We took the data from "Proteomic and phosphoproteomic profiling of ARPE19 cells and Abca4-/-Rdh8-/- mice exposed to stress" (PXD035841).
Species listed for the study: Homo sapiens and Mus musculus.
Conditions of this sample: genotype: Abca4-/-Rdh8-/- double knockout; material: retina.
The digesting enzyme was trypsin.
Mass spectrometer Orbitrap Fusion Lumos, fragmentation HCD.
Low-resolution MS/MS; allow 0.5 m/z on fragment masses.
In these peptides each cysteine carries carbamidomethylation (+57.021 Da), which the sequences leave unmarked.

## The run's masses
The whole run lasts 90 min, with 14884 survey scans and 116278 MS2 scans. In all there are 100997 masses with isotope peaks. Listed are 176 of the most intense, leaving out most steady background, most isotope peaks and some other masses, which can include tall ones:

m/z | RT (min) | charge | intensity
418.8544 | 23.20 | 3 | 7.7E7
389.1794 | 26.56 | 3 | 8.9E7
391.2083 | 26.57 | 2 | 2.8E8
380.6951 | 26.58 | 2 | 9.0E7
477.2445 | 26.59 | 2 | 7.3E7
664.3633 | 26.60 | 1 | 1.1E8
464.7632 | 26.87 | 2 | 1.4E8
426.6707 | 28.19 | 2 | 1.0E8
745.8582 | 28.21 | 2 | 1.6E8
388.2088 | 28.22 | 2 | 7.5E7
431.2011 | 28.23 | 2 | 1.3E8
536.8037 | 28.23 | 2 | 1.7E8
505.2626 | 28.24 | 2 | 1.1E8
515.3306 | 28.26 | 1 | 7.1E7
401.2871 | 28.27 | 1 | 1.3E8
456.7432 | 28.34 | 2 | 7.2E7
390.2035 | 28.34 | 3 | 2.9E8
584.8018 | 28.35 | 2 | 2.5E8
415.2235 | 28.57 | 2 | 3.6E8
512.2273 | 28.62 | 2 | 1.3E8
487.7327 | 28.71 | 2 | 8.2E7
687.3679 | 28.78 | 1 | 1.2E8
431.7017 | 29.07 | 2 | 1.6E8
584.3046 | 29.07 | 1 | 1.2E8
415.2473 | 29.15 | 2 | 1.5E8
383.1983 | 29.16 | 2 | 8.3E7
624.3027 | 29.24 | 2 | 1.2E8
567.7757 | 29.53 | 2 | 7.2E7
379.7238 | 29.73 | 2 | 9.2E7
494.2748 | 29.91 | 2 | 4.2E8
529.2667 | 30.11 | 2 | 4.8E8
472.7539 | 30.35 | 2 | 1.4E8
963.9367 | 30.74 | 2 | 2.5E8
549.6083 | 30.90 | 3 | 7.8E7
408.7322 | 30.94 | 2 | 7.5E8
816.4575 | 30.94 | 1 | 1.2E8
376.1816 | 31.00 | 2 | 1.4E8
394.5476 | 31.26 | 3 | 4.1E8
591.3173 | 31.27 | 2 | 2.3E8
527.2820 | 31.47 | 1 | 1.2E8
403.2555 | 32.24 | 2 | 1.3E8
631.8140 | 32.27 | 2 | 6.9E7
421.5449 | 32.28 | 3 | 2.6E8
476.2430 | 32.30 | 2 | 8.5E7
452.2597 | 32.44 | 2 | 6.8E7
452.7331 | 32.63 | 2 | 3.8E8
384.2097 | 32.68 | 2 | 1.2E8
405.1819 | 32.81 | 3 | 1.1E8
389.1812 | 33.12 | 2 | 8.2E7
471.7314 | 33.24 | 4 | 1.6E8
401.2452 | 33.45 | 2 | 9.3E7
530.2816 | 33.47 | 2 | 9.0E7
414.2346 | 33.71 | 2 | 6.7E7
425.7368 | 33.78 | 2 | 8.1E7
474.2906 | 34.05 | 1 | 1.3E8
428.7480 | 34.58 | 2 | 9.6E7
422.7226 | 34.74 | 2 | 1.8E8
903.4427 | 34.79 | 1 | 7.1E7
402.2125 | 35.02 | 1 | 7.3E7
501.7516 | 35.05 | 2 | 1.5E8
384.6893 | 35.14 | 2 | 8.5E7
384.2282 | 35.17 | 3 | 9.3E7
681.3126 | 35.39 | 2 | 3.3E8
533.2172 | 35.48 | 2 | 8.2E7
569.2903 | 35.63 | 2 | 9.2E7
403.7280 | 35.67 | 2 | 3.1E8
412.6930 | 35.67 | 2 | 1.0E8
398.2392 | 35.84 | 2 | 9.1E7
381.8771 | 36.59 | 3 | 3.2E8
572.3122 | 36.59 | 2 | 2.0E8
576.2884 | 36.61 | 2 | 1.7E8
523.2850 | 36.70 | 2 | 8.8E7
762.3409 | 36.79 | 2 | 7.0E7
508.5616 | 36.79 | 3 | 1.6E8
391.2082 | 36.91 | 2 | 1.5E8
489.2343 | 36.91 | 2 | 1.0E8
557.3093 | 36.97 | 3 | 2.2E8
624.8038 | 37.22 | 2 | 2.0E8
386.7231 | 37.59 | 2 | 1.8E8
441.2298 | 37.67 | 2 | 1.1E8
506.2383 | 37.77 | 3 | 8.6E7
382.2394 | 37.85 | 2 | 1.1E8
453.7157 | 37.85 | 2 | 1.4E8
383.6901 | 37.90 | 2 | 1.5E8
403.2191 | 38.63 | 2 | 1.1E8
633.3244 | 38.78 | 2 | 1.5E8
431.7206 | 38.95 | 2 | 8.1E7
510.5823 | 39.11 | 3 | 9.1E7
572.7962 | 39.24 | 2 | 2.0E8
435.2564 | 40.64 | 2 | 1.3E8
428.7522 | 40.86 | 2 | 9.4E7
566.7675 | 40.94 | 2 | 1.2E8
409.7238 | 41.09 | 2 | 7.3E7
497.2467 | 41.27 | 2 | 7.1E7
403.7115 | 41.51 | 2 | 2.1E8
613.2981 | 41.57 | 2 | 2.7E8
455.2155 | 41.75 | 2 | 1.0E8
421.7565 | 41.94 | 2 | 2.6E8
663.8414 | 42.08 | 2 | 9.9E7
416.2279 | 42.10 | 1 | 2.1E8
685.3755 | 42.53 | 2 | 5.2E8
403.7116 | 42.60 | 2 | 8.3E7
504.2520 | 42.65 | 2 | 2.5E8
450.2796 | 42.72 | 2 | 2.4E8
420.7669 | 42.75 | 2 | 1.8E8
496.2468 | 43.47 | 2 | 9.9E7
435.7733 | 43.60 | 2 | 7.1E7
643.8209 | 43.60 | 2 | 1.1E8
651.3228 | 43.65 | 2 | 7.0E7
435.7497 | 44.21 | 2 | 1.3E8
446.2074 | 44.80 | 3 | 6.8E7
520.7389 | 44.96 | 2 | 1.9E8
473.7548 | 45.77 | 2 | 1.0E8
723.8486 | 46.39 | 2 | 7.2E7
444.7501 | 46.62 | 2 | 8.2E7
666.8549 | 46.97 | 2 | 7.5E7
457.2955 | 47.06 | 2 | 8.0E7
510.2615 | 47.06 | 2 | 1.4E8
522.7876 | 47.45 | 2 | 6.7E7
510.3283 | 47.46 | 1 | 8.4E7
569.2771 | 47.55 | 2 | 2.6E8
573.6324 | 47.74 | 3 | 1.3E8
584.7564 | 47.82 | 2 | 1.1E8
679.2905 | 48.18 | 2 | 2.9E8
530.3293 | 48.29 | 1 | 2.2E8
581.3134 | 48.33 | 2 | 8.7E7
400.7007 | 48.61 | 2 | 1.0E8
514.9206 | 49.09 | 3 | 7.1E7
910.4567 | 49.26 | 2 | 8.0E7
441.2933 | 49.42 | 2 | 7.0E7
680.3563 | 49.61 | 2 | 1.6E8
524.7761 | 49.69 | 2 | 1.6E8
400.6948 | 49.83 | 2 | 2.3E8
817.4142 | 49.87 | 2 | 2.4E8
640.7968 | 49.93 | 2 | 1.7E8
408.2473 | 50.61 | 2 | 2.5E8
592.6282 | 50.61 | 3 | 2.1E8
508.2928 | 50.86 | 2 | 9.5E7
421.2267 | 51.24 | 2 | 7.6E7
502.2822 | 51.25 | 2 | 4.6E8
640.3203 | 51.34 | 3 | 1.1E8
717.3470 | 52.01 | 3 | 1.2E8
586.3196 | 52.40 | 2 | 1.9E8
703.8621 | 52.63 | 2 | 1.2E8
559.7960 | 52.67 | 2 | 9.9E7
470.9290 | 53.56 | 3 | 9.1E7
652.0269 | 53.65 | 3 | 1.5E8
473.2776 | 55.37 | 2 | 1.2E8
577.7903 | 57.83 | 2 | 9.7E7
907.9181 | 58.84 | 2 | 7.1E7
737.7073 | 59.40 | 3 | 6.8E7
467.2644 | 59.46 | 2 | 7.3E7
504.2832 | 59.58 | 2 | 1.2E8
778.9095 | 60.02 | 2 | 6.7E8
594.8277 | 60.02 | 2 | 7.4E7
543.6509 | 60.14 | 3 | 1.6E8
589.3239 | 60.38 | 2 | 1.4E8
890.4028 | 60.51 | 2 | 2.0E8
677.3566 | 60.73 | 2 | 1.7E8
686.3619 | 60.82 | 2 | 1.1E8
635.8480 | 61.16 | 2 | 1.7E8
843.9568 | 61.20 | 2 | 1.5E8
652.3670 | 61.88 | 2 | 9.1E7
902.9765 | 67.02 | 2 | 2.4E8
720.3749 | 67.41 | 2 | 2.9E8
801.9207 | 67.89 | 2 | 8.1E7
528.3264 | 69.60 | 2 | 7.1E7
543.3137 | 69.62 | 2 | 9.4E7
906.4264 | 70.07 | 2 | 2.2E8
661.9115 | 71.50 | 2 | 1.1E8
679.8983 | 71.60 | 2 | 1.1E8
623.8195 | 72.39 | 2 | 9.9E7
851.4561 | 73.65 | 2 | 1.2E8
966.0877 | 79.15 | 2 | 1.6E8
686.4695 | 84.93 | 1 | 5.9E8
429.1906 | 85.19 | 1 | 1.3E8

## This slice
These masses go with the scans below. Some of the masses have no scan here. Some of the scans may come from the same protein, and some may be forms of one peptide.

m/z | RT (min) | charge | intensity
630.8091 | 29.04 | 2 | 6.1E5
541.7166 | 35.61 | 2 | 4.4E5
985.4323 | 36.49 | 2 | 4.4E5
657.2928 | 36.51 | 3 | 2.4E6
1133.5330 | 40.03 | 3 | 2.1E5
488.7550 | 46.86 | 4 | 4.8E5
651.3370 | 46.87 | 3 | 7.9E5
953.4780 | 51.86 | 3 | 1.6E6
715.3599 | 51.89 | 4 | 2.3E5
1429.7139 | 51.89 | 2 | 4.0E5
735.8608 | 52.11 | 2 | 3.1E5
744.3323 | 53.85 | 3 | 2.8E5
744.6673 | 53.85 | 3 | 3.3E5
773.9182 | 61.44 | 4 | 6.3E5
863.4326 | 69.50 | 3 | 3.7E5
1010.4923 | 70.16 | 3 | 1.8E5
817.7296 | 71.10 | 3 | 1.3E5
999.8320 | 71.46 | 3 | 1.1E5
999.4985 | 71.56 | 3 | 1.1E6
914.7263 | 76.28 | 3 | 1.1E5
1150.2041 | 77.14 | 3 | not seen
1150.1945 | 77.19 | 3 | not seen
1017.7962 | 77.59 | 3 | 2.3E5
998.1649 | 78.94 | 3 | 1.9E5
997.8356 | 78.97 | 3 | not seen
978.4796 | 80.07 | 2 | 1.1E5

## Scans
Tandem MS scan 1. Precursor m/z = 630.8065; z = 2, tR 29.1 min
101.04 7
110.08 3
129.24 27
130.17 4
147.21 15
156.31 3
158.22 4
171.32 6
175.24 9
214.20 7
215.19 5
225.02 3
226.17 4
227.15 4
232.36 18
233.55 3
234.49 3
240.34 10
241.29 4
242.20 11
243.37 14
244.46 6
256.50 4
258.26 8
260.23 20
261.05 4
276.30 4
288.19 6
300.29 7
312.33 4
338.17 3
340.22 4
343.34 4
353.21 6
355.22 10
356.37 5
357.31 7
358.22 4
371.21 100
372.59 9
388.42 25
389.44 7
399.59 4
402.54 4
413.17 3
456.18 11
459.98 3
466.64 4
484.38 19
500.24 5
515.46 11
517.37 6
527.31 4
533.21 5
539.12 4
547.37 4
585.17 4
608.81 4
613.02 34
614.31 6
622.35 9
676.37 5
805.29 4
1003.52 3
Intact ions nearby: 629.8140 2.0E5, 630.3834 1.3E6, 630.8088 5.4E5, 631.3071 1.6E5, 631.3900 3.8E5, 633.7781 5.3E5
Candidates: none found

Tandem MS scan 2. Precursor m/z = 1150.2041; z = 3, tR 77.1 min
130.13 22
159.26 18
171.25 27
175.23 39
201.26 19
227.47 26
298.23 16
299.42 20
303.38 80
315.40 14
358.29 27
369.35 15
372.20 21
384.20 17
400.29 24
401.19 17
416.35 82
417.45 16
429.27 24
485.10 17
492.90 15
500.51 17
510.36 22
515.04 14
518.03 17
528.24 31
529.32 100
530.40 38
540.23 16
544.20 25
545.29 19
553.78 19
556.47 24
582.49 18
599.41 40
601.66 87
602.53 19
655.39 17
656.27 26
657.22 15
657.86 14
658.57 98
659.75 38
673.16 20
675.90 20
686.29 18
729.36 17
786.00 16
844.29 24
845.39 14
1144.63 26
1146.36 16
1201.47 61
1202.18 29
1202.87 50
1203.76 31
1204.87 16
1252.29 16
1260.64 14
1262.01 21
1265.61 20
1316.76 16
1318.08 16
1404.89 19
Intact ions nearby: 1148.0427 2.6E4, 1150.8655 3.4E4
Candidates:
- VAQTQAGEAAGGWTGQESLSDSDPEMWELLQR at M+1 (prob. 90%)
Peak identities: [(529.32, "y4"), (658.57, "y5"), (601.66, "y9++"), (416.35, "y3"), (303.38, "y2"), (1201.47, "y9"), (599.41, "b6"), (175.23, "y1"), (659.75, "y5 13C"), (530.40, "y4 13C"), (528.24, "b5"), (171.25, "b2"), (656.27, "b7"), (400.29, "b4"), (844.29, "y6"), (510.36, "b5-H2O"), (299.42, "b3"), (159.26, "imm W"), (1316.76, "y10"), (417.45, "y3 13C"), (1252.29, "y22-H2O++"), (845.39, "y6 13C")]

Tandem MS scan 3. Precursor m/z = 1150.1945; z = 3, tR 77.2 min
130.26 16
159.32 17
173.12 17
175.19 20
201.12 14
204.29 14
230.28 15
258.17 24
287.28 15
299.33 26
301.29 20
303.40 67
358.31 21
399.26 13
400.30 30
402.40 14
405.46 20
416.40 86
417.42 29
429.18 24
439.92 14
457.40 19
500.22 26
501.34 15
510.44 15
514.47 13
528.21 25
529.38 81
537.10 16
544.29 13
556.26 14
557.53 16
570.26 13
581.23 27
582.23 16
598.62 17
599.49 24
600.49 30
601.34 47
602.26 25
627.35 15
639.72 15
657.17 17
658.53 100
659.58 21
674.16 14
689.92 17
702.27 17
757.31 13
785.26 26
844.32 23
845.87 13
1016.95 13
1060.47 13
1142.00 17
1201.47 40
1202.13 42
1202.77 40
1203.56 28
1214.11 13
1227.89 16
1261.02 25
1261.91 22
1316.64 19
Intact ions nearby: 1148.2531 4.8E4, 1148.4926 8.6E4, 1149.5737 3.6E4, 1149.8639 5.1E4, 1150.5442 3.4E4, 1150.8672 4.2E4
Candidates:
- VAQTQAGEAAGGWTGQESLSDSDPEMWELLQR at M+1 (prob. 85%)
Peak identities: [(658.53, "y5"), (416.40, "y3"), (529.38, "y4"), (303.40, "y2"), (601.34, "y9++"), (1201.47, "y9"), (400.30, "b4"), (417.42, "y3 13C"), (299.33, "b3"), (785.26, "b8"), (528.21, "b5"), (1261.02, "y22++"), (599.49, "b6"), (844.32, "y6"), (659.58, "y5 13C"), (175.19, "y1"), (1316.64, "y10"), (159.32, "imm W"), (510.44, "b5-H2O"), (1060.47, "y18++"), (757.31, "b16++ or a8"), (399.26, "y3-NH3")]

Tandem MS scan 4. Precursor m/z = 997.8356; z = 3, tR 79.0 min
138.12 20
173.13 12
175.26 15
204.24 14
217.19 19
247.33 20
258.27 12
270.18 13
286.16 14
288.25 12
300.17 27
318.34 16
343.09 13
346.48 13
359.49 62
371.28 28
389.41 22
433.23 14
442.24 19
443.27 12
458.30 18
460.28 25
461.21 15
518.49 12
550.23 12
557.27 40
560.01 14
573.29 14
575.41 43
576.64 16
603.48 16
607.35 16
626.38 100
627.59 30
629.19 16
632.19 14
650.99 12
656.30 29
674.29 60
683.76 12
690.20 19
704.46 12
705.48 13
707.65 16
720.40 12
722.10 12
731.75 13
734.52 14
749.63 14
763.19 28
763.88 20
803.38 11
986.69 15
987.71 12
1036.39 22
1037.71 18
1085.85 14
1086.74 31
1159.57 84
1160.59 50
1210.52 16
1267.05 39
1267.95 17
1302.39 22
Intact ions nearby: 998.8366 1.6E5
Candidates:
- TDTAADVFVVFTDNETFAGQVHPAVALR (prob. 99%)
Peak identities: [(626.38, "y6"), (1159.57, "y21++"), (359.49, "y3"), (674.29, "b7"), (575.41, "b6"), (557.27, "b6-H2O"), (1267.05, "y23++"), (656.30, "b7-H2O"), (371.28, "b4-H2O"), (300.17, "b3-H2O"), (460.28, "b5"), (389.41, "b4"), (1302.39, "y24++"), (217.19, "b2"), (442.24, "b5-H2O"), (458.30, "y4"), (318.34, "b3"), (175.26, "y1"), (560.01, "y11++"), (288.25, "y2"), (803.38, "b8-H2O")]

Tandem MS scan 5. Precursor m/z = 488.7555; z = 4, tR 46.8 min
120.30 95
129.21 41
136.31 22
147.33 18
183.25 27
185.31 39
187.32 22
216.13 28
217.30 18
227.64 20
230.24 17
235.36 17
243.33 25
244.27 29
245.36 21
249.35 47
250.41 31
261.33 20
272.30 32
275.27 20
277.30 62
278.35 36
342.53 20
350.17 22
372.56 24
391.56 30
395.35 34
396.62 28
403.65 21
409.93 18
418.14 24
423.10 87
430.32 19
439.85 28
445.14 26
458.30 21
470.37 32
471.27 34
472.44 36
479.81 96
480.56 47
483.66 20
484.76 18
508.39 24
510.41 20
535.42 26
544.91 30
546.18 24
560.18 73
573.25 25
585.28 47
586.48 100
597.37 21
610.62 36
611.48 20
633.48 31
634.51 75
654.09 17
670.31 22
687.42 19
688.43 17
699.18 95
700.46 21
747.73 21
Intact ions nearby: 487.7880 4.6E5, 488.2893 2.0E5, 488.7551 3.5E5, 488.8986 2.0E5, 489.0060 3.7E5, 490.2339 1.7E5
Candidates:
- SKELDNFCNPIVYKPK (prob. 99%)
Peak identities: [(479.81, "y8++"), (120.30, "imm F"), (634.51, "y5"), (560.18, "y9++"), (633.48, "y10++"), (244.27, "y2"), (216.13, "b2"), (535.42, "y4"), (573.25, "b5"), (670.31, "b6-NH3"), (458.30, "b4"), (747.73, "y12++ or y6"), (687.42, "b6")]

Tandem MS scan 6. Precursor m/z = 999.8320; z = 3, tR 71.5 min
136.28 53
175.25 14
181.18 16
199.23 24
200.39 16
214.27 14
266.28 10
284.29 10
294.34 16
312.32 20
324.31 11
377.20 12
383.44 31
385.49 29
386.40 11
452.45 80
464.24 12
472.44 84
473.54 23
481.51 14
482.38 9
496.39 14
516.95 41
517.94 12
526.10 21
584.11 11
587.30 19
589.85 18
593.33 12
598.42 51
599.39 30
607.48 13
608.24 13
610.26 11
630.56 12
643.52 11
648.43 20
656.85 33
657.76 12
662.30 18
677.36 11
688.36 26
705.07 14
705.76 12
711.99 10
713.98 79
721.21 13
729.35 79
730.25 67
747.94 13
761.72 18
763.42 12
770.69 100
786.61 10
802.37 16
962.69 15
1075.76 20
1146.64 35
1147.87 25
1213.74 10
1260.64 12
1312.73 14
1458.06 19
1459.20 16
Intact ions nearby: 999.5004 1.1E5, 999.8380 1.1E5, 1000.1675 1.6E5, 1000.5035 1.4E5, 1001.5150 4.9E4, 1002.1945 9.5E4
Candidates:
- ADHQPLTEASYVNLPTIALCNTDSPLR at M+1 (prob. 85%)
Peak identities: [(770.69, "b14++"), (472.44, "y4"), (452.45, "b4"), (729.35, "y13++"), (713.98, "b13++"), (136.28, "imm Y"), (1146.64, "y10"), (656.85, "b12++"), (385.49, "y3"), (688.36, "y6"), (473.54, "y4 13C"), (526.10, "b10++"), (1075.76, "y9"), (587.30, "y5"), (1458.06, "y13"), (662.30, "b6"), (761.72, "b14-H2O++"), (294.34, "y5++"), (802.37, "y7"), (1459.20, "y13 13C"), (962.69, "y8"), (705.07, "b13-H2O++"), (1312.73, "b12"), (175.25, "y1"), (607.48, "b11++"), (763.42, "b7"), (630.56, "y11++"), (324.31, "b3"), (1213.74, "b11")]

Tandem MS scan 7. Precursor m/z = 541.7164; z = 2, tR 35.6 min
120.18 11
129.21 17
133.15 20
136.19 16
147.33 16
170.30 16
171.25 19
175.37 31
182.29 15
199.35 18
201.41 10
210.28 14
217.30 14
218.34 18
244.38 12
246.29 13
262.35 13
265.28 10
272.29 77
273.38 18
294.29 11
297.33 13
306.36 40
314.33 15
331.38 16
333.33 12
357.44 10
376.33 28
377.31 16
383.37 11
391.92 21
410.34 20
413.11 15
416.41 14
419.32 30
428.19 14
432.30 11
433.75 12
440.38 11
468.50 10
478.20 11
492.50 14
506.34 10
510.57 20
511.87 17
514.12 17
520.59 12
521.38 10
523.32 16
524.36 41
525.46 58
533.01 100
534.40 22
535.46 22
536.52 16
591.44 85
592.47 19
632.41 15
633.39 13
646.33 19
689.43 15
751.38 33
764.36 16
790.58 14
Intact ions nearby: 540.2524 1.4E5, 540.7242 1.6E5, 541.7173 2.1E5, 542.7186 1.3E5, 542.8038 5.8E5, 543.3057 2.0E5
Candidates:
- ESDCGDIMR (prob. 99%)
Peak identities: [(533.01, "prec-H2O++"), (591.44, "y5"), (306.36, "y2"), (751.38, "y6"), (175.37, "y1"), (419.32, "y3"), (534.40, "y4"), (646.33, "b6-H2O"), (592.47, "y5 13C"), (314.33, "b3-H2O"), (217.30, "b2")]

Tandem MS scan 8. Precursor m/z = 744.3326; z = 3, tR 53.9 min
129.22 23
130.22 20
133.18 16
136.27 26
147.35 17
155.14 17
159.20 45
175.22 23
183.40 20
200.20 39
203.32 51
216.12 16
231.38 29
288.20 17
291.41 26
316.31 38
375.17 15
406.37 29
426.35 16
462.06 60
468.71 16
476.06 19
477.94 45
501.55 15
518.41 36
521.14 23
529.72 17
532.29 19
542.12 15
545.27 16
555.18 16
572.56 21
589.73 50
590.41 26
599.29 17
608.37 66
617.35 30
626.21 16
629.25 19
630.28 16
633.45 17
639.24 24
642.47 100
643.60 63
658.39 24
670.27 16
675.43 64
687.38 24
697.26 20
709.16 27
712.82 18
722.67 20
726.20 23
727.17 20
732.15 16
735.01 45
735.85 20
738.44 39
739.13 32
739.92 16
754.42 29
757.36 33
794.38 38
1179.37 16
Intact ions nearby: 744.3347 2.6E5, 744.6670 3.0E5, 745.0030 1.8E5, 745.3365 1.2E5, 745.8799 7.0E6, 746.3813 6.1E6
Candidates:
- AQQMHTGPVLDVCWSDDGSK (prob. 99%)
Peak identities: [(608.37, "y6"), (589.73, "b11++"), (477.94, "y8++"), (159.20, "imm W"), (200.20, "b2"), (738.44, "prec-H2O+++"), (794.38, "y7"), (406.37, "y4"), (754.42, "b7"), (129.22, "y1-H2O"), (697.26, "b6"), (532.29, "b10++"), (476.06, "b9++"), (147.35, "y1"), (426.35, "b8++")]

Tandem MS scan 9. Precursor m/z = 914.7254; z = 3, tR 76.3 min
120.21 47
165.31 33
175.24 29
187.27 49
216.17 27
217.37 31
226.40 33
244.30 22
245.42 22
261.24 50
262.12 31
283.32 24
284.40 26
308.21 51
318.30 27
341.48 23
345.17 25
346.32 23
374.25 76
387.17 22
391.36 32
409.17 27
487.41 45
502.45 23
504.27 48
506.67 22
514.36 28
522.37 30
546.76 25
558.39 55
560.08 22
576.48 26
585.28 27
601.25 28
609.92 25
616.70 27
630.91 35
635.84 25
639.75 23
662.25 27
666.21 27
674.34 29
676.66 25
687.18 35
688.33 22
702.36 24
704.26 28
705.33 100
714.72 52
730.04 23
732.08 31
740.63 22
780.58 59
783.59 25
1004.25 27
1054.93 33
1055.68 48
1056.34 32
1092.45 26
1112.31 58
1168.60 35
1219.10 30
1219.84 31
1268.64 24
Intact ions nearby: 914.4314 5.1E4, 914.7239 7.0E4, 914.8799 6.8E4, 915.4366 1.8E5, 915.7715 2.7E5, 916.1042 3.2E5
Candidates:
- GNCEDEPMDSTVEDAVDGDFALINK at M+1 (prob. 80%)
- GN(+0.98)CEDEPMDSTVEDAVDGDFALINK (prob. 5%)
Either deamidation, or the instrument picked a heavier isotope.
Peak identities (best match): [(705.33, "b6 or y6"), (374.25, "y3"), (558.39, "y5"), (261.24, "y2"), (120.21, "imm F"), (487.41, "y4"), (704.26, "y13++"), (1092.45, "b20++"), (639.75, "y12++")]

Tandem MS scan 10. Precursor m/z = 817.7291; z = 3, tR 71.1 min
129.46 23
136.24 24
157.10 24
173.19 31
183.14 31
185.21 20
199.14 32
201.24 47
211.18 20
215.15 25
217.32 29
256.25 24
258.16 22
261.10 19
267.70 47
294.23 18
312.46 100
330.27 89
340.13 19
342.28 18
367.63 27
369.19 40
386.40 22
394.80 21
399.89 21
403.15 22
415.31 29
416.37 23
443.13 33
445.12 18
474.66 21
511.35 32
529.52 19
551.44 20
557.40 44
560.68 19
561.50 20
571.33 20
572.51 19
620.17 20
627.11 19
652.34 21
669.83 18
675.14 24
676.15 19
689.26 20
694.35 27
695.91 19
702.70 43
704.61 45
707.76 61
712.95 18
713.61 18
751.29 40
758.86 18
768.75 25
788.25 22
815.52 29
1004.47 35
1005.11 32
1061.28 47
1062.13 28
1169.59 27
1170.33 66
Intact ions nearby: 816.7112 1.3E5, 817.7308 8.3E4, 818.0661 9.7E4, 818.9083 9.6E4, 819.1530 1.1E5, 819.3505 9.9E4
Candidates:
- ISELGSQLSDEAVEDGLFHEFK at M+1 (prob. 80%)
Peak identities: [(330.27, "b3"), (707.76, "y19+++ or y5"), (201.24, "b2"), (1061.28, "y19++"), (1004.47, "y18++"), (443.13, "b4"), (183.14, "b2-H2O"), (173.19, "a2"), (768.75, "y13++"), (474.66, "y12+++"), (561.50, "y9++"), (571.33, "b11-H2O++"), (294.23, "y2")]

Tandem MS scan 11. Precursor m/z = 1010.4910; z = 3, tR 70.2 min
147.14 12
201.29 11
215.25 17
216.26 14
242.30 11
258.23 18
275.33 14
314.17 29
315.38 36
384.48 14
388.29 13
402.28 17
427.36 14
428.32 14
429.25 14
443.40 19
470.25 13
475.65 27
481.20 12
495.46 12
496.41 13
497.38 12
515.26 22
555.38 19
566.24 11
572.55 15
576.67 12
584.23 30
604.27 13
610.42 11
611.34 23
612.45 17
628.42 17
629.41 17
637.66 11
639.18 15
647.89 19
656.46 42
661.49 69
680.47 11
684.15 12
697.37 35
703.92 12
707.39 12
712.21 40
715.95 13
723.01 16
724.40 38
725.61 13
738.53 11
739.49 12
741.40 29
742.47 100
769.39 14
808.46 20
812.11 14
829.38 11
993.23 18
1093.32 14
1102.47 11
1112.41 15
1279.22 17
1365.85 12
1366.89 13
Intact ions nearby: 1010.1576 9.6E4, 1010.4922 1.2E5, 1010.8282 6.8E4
Candidates:
- SGLSQVNQHDIDQ(+0.98)LQSDAVNAFGESLQK (prob. 25%)
- SGLSQVNQHDIDQLQSDAVNAFGESLQK at M+1 (prob. 15%)
- SGLSQVNQHDIDQLQ(+0.98)SDAVNAFGESLQK (prob. 15%)
- SGLSQVN(+0.98)QHDIDQLQSDAVNAFGESLQK (prob. 10%)
Peak identities (best match): [(661.49, "y6"), (712.21, "b13++"), (808.46, "y7"), (555.38, "b6-NH3"), (647.89, "b12++"), (258.23, "b3"), (1279.22, "y23++"), (572.55, "b6"), (275.33, "y2"), (388.29, "y3"), (1366.89, "y13 13C"), (604.27, "y5"), (147.14, "y1"), (1365.85, "y13")]

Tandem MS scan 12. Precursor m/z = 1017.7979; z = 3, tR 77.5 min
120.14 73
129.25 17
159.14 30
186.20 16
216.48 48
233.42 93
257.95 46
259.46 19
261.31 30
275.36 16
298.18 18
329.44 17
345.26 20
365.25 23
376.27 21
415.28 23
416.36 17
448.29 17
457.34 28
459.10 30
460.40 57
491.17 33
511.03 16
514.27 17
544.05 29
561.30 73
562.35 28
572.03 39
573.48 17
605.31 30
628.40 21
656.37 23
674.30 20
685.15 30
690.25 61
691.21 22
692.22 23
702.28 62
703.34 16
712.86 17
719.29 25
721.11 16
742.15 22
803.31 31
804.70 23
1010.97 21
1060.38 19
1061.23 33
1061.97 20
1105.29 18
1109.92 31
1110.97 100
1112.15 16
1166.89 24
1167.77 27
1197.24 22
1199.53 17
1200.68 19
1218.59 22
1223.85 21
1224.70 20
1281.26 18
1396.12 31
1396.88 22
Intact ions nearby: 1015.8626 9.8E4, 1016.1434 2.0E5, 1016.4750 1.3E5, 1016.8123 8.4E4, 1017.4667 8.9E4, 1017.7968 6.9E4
Candidates: unidentified

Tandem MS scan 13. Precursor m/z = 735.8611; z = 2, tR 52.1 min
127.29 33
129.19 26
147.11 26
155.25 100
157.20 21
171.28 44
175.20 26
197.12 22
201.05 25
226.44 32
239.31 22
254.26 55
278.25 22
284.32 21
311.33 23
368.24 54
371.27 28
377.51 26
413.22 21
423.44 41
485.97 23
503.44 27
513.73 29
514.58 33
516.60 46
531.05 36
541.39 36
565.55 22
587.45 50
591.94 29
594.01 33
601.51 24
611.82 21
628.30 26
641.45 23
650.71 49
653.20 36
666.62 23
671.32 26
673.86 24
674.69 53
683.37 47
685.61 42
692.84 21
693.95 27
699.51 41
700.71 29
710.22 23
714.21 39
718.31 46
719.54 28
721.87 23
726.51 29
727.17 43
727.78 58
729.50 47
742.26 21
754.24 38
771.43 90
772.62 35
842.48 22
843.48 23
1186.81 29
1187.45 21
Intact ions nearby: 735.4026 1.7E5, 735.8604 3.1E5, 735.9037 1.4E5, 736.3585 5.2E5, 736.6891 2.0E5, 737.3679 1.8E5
Candidates:
- GPVNYSVTTEFEK (prob. 99%)
Peak identities: [(155.25, "b2"), (254.26, "b3"), (368.24, "b4"), (727.17, "prec-H2O++"), (423.44, "y3"), (754.24, "y6"), (653.20, "y5"), (531.05, "b5"), (127.29, "a2"), (503.44, "a5"), (129.19, "y1-H2O"), (147.11, "y1")]

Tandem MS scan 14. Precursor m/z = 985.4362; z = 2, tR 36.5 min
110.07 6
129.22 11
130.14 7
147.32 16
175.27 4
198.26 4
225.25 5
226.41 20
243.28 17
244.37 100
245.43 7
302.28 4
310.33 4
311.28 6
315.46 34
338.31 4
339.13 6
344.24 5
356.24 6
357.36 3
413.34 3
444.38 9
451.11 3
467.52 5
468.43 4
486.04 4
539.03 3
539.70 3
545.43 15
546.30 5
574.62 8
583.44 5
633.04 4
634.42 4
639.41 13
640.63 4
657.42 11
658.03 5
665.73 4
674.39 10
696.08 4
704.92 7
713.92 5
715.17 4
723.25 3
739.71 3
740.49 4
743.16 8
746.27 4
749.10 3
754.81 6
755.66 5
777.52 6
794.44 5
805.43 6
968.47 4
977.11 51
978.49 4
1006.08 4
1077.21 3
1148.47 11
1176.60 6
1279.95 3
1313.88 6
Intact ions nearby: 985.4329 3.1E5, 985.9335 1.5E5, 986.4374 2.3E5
Candidates:
- QNLEGDHNDAAMETEAPK (prob. 99%)
Peak identities: [(244.37, "y2"), (315.46, "y3"), (226.41, "b2-NH3 or y2-H2O"), (243.28, "b2"), (147.32, "y1"), (545.43, "y5"), (639.41, "b6-H2O"), (129.22, "y1-H2O"), (657.42, "b6"), (1148.47, "b11-NH3"), (674.39, "y6"), (444.38, "y4"), (1313.88, "y12"), (356.24, "b3"), (777.52, "b7-NH3"), (805.43, "y7"), (1176.60, "y11"), (110.07, "imm H"), (225.25, "b2-H2O"), (794.44, "b7"), (546.30, "y5 13C"), (467.52, "b4-H2O"), (338.31, "b3-H2O")]

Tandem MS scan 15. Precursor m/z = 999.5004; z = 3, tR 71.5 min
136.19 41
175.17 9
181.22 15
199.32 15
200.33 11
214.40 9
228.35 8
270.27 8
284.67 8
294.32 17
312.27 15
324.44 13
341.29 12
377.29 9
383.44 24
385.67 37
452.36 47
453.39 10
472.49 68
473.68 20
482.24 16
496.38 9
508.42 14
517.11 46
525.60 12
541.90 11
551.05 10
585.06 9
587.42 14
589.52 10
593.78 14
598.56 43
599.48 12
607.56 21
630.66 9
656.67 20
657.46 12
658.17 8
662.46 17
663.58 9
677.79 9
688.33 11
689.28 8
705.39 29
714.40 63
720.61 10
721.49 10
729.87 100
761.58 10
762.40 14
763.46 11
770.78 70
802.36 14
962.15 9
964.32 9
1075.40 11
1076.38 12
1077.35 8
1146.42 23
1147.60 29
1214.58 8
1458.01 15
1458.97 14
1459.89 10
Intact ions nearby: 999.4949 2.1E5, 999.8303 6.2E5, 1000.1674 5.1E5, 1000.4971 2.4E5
Candidates:
- ADHQPLTEASYVNLPTIALCNTDSPLR (prob. 99%)
Peak identities: [(729.87, "y13++"), (770.78, "b14++"), (472.49, "y4"), (452.36, "b4"), (136.19, "imm Y"), (385.67, "y3"), (1146.42, "b21-H2O++ or y10"), (607.56, "b11++"), (473.68, "y4 13C"), (294.32, "y5++"), (662.46, "b6"), (1458.01, "y13"), (1458.97, "y13 13C"), (802.36, "y7"), (587.42, "y5"), (324.44, "b3"), (688.33, "y6"), (761.58, "b14-H2O++"), (720.61, "y13-H2O++"), (453.39, "b4 13C"), (175.17, "y1"), (663.58, "b6 13C"), (630.66, "y11++"), (270.27, "y2-H2O")]

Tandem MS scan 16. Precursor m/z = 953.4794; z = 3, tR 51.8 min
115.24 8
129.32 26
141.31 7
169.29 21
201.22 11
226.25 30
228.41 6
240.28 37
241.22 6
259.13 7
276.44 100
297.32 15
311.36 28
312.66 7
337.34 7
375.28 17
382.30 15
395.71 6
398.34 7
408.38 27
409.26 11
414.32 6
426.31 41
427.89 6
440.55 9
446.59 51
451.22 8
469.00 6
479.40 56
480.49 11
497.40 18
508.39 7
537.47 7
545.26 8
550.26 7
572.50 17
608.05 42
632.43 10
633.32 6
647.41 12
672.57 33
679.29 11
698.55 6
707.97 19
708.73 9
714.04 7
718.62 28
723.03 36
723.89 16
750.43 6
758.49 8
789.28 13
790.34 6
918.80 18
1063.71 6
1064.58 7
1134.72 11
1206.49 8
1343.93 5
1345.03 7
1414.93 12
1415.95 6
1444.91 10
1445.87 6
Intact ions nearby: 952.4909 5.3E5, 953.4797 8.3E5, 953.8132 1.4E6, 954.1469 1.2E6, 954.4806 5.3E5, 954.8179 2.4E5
Candidates:
- APAPAAPAAAEPQAEAPAAAASSEQSVAVKE (prob. 99%)
Peak identities: [(276.44, "y2"), (479.40, "b6"), (446.59, "y4"), (608.05, "b14++"), (240.28, "b3"), (723.03, "y15++"), (672.57, "b15++"), (718.62, "b9"), (408.38, "b5"), (169.29, "b2"), (707.97, "b16++"), (918.80, "b11"), (572.50, "b13++"), (375.28, "y3"), (647.41, "b8"), (1414.93, "b16"), (1134.72, "y11"), (480.49, "b6 13C"), (632.43, "y6"), (1444.91, "y15"), (545.26, "y5"), (758.49, "y16++"), (714.04, "y15-H2O++"), (141.31, "a2"), (337.34, "b4"), (1063.71, "y10"), (1415.95, "b16 13C"), (1445.87, "y15 13C"), (1343.93, "b15")]

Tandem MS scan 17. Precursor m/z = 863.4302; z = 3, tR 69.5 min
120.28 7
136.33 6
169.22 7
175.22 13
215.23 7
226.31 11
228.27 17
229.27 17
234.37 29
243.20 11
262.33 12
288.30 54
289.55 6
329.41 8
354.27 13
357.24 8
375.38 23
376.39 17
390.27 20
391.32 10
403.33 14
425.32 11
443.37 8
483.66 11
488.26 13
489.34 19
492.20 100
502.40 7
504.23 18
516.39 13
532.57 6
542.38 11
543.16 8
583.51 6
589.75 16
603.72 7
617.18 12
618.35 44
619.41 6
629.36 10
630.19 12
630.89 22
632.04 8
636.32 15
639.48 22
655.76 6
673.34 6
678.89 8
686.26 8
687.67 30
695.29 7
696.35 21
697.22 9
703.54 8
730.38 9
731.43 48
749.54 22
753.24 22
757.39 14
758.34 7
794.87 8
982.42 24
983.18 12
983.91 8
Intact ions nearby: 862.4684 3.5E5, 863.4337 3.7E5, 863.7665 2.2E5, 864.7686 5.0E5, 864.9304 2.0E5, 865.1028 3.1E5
Candidates:
- NFYNEHEEITNLTPQQLIDLR at M+1 (prob. 55%)
- NFYN(+0.98)EHEEITNLTPQQLIDLR (prob. 20%)
- NFYNEHEEITN(+0.98)LTPQQLIDLR (prob. 10%)
Peak identities (best match): [(492.20, "y8++"), (288.30, "y2"), (639.48, "b10++"), (753.24, "b12++"), (696.35, "b11++"), (757.39, "y6"), (403.33, "y3"), (516.39, "y4"), (175.22, "y1"), (262.33, "b2"), (542.38, "y9++"), (425.32, "b3"), (629.36, "y5"), (443.37, "y7++"), (758.34, "y6 13C"), (120.28, "imm F")]

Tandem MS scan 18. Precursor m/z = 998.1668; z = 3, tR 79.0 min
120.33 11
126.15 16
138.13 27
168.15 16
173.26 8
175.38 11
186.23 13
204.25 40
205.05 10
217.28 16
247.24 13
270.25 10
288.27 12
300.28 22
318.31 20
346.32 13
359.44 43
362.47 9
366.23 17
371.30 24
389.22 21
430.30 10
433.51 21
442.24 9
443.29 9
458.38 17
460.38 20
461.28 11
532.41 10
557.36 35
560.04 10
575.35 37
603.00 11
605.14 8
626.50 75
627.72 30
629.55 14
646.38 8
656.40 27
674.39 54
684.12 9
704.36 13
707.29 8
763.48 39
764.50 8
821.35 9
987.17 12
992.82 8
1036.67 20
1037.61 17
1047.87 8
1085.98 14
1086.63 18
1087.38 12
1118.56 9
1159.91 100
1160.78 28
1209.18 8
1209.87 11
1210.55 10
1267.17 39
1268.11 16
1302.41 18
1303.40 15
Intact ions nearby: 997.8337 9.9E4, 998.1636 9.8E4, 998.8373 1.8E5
Candidates:
- TDTAADVFVVFTDNETFAGQVHPAVALR at M+1 (prob. 85%)
Peak identities: [(1159.91, "y21++"), (626.50, "y6"), (674.39, "b7"), (359.44, "y3"), (763.48, "y7"), (575.35, "b6"), (557.36, "b6-H2O"), (656.40, "b7-H2O"), (371.30, "b4-H2O"), (300.28, "b3-H2O"), (389.22, "b4"), (1036.67, "y19++"), (460.38, "b5"), (318.31, "b3"), (1302.41, "y24++"), (458.38, "y4"), (217.28, "b2"), (987.17, "y18++"), (288.27, "y2"), (560.04, "y11++"), (270.25, "y2-H2O"), (442.24, "b5-H2O"), (684.12, "y13++"), (821.35, "b8"), (764.50, "y7 13C"), (646.38, "a7"), (1209.18, "y22++")]

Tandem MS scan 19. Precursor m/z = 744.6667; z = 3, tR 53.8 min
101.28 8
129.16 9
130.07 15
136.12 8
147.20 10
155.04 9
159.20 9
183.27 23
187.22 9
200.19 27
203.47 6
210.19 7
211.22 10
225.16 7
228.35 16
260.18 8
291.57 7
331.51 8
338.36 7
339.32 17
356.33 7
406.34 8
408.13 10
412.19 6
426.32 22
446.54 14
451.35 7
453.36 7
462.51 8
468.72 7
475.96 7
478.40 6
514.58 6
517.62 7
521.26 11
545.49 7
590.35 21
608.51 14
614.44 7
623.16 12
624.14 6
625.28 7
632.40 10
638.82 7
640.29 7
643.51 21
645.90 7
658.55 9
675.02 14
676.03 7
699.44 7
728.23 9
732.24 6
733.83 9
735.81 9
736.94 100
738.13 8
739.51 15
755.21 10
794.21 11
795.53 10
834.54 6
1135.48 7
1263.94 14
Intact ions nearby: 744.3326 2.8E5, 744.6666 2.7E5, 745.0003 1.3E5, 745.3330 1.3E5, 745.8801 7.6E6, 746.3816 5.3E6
Candidates:
- AQQMHTGPVLDVCWSDDGSK at M+1 (prob. 45%)
- AQQ(+0.98)MHTGPVLDVCWSDDGSK (prob. 40%)
Peak identities (best match): [(200.19, "b2"), (426.32, "b8++"), (739.51, "y13++"), (130.07, "y1-NH3"), (521.26, "y5"), (147.20, "y1"), (632.40, "y11-H2O++"), (159.20, "imm W"), (129.16, "y1-H2O"), (406.34, "y4"), (475.96, "b9++")]

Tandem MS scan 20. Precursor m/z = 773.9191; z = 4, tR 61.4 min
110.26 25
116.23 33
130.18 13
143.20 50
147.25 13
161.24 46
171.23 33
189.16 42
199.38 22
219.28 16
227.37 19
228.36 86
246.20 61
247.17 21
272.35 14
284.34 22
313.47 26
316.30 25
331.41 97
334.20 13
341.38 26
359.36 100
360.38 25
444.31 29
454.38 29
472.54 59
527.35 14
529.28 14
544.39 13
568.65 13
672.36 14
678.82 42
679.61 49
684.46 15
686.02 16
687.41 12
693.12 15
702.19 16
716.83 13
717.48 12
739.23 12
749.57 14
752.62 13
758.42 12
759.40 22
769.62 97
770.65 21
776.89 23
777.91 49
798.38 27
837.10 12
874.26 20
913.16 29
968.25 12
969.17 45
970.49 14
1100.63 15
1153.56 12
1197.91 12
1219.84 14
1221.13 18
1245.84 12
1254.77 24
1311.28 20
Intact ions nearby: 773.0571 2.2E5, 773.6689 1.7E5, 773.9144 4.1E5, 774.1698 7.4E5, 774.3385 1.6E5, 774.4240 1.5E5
Candidates:
- STGLILDSGATHTTAIPVHDGYVLQQGIVK at M+1 (prob. 90%)
Peak identities: [(359.36, "y3"), (246.20, "b3 or y2"), (472.54, "b5"), (161.24, "a2"), (189.16, "b2"), (678.82, "b14++ or y12++"), (454.38, "b5-H2O"), (798.38, "y23+++"), (341.38, "y3-H2O"), (360.38, "y3 13C"), (110.26, "imm H"), (1254.77, "b13"), (874.26, "y25+++"), (693.12, "y19+++"), (672.36, "y6"), (1219.84, "y11"), (970.49, "y18++"), (544.39, "y5"), (147.25, "y1"), (130.18, "y1-NH3"), (1153.56, "b12 or y22++")]

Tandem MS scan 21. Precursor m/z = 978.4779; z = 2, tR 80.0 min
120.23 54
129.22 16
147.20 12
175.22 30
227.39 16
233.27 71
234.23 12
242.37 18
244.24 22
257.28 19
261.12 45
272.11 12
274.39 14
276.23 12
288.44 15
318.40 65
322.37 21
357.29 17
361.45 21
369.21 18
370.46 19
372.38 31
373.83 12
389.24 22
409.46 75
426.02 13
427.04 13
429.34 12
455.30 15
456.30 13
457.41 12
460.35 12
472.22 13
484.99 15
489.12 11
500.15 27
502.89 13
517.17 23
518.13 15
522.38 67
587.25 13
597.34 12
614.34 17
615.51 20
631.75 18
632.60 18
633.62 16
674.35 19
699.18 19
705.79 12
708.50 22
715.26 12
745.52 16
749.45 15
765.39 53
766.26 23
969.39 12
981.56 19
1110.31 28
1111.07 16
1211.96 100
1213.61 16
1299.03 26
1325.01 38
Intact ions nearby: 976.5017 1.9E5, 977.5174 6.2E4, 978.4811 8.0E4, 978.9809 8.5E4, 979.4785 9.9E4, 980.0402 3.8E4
Candidates:
- FLGAQDLTESEGWLSFR (prob. 99%)
Peak identities: [(1211.96, "y10"), (409.46, "y3"), (233.27, "a2"), (522.38, "y4"), (318.40, "b3"), (765.39, "y6"), (261.12, "b2"), (1325.01, "y11"), (175.22, "y1"), (517.17, "b5"), (766.26, "y6 13C"), (708.50, "y5"), (389.24, "b4"), (322.37, "y2"), (361.45, "a4"), (615.51, "b6-NH3"), (981.56, "y8"), (614.34, "b6-H2O"), (745.52, "b7"), (969.39, "prec-H2O++")]

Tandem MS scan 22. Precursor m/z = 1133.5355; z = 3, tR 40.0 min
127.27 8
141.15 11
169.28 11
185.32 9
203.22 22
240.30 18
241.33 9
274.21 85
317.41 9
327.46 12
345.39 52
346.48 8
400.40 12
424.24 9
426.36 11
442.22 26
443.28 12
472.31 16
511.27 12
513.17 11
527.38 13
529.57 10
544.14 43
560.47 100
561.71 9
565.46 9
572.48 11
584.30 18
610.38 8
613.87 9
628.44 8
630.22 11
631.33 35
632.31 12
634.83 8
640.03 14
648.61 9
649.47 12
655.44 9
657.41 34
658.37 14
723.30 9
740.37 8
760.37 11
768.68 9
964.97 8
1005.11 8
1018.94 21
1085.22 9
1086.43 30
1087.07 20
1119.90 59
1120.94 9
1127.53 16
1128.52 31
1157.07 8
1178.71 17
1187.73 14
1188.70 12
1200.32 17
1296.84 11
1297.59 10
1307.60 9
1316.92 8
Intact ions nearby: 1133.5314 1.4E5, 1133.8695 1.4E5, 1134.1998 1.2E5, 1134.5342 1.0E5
Candidates:
- SDAAPAASDSK(+43.01)PSSAEPAPSSKETPAASEAPSSAAK (prob. 15%)
- SDAAPAASDSKPSSAEPAPSSK(+43.01)ETPAASEAPSSAAK (prob. 15%)
Same sequence; the site is what is uncertain.
Peak identities (best match): [(560.47, "y6"), (274.21, "b3"), (345.39, "b4"), (544.14, "y12++"), (631.33, "y7"), (1086.43, "y23++ or y12"), (442.22, "b5"), (203.22, "b2"), (584.30, "b7"), (1187.73, "y13"), (1188.70, "y13 13C"), (632.31, "y7 13C"), (513.17, "b6"), (760.37, "y8"), (424.24, "b5-H2O or y9++"), (1307.60, "y27++"), (1085.22, "b35+++"), (1316.92, "y14"), (1157.07, "b24++")]

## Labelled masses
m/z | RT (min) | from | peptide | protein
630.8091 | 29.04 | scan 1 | not assigned | -
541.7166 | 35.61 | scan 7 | ESDCGDIMR | Sat2
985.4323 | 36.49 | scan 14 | QNLEGDHNDAAMETEAPK | Hspa4l
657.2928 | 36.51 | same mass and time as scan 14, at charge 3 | QNLEGDHNDAAMETEAPK | Hspa4l
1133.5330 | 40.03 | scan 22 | SDAAPAASDSK(+43.01)PSSAEPAPSSKETPAASEAPSSAAK (only a guess) | Basp1, if the peptide is right
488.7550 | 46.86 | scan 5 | SKELDNFCNPIVYKPK | Hspa4l
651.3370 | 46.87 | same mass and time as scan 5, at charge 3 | SKELDNFCNPIVYKPK | Hspa4l
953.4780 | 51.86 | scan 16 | APAPAAPAAAEPQAEAPAAAASSEQSVAVKE | Basp1
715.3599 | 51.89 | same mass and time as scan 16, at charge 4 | APAPAAPAAAEPQAEAPAAAASSEQSVAVKE | Basp1
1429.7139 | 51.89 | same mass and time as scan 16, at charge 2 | APAPAAPAAAEPQAEAPAAAASSEQSVAVKE | Basp1
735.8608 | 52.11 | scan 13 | GPVNYSVTTEFEK | Gpalpp1
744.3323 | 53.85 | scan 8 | AQQMHTGPVLDVCWSDDGSK | Rae1
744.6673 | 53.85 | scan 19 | AQQMHTGPVLDVCWSDDGSK at M+1 (modification uncertain) | Rae1
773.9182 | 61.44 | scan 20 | STGLILDSGATHTTAIPVHDGYVLQQGIVK at M+1 | Actl6a
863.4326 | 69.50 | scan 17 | NFYNEHEEITNLTPQQLIDLR at M+1 (modification uncertain) | Ddx42
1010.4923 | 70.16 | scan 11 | SGLSQVNQHDIDQ(+0.98)LQSDAVNAFGESLQK (only a guess) | Nup205, if the peptide is right
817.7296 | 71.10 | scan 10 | ISELGSQLSDEAVEDGLFHEFK at M+1 (uncertain) | RBM15, if the peptide is right
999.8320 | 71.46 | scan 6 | ADHQPLTEASYVNLPTIALCNTDSPLR at M+1 | Rpsa (or a close relative)
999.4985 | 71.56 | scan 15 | ADHQPLTEASYVNLPTIALCNTDSPLR | Rpsa (or a close relative)
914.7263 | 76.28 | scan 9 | GNCEDEPMDSTVEDAVDGDFALINK at M+1 (uncertain) | Ate1
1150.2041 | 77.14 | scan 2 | VAQTQAGEAAGGWTGQESLSDSDPEMWELLQR at M+1 | Shmt2
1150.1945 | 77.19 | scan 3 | VAQTQAGEAAGGWTGQESLSDSDPEMWELLQR at M+1 | Shmt2
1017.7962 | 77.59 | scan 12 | not assigned | -
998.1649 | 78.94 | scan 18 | TDTAADVFVVFTDNETFAGQVHPAVALR at M+1 | RO60
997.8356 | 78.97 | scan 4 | TDTAADVFVVFTDNETFAGQVHPAVALR | RO60
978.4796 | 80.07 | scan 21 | FLGAQDLTESEGWLSFR | Sat2

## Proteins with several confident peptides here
- Scans 5 and 14: 2 peptides of Heat shock 70 kDa protein 4L (Hspa4l, P48722). These scans cover residues 501-518 and 775-790 of its 838 residues.
- Scans 7 and 21: 2 peptides of Thialysine N-epsilon-acetyltransferase (Sat2, Q6P8J2). These scans cover residues 11-19 and 142-158 of its 170 residues.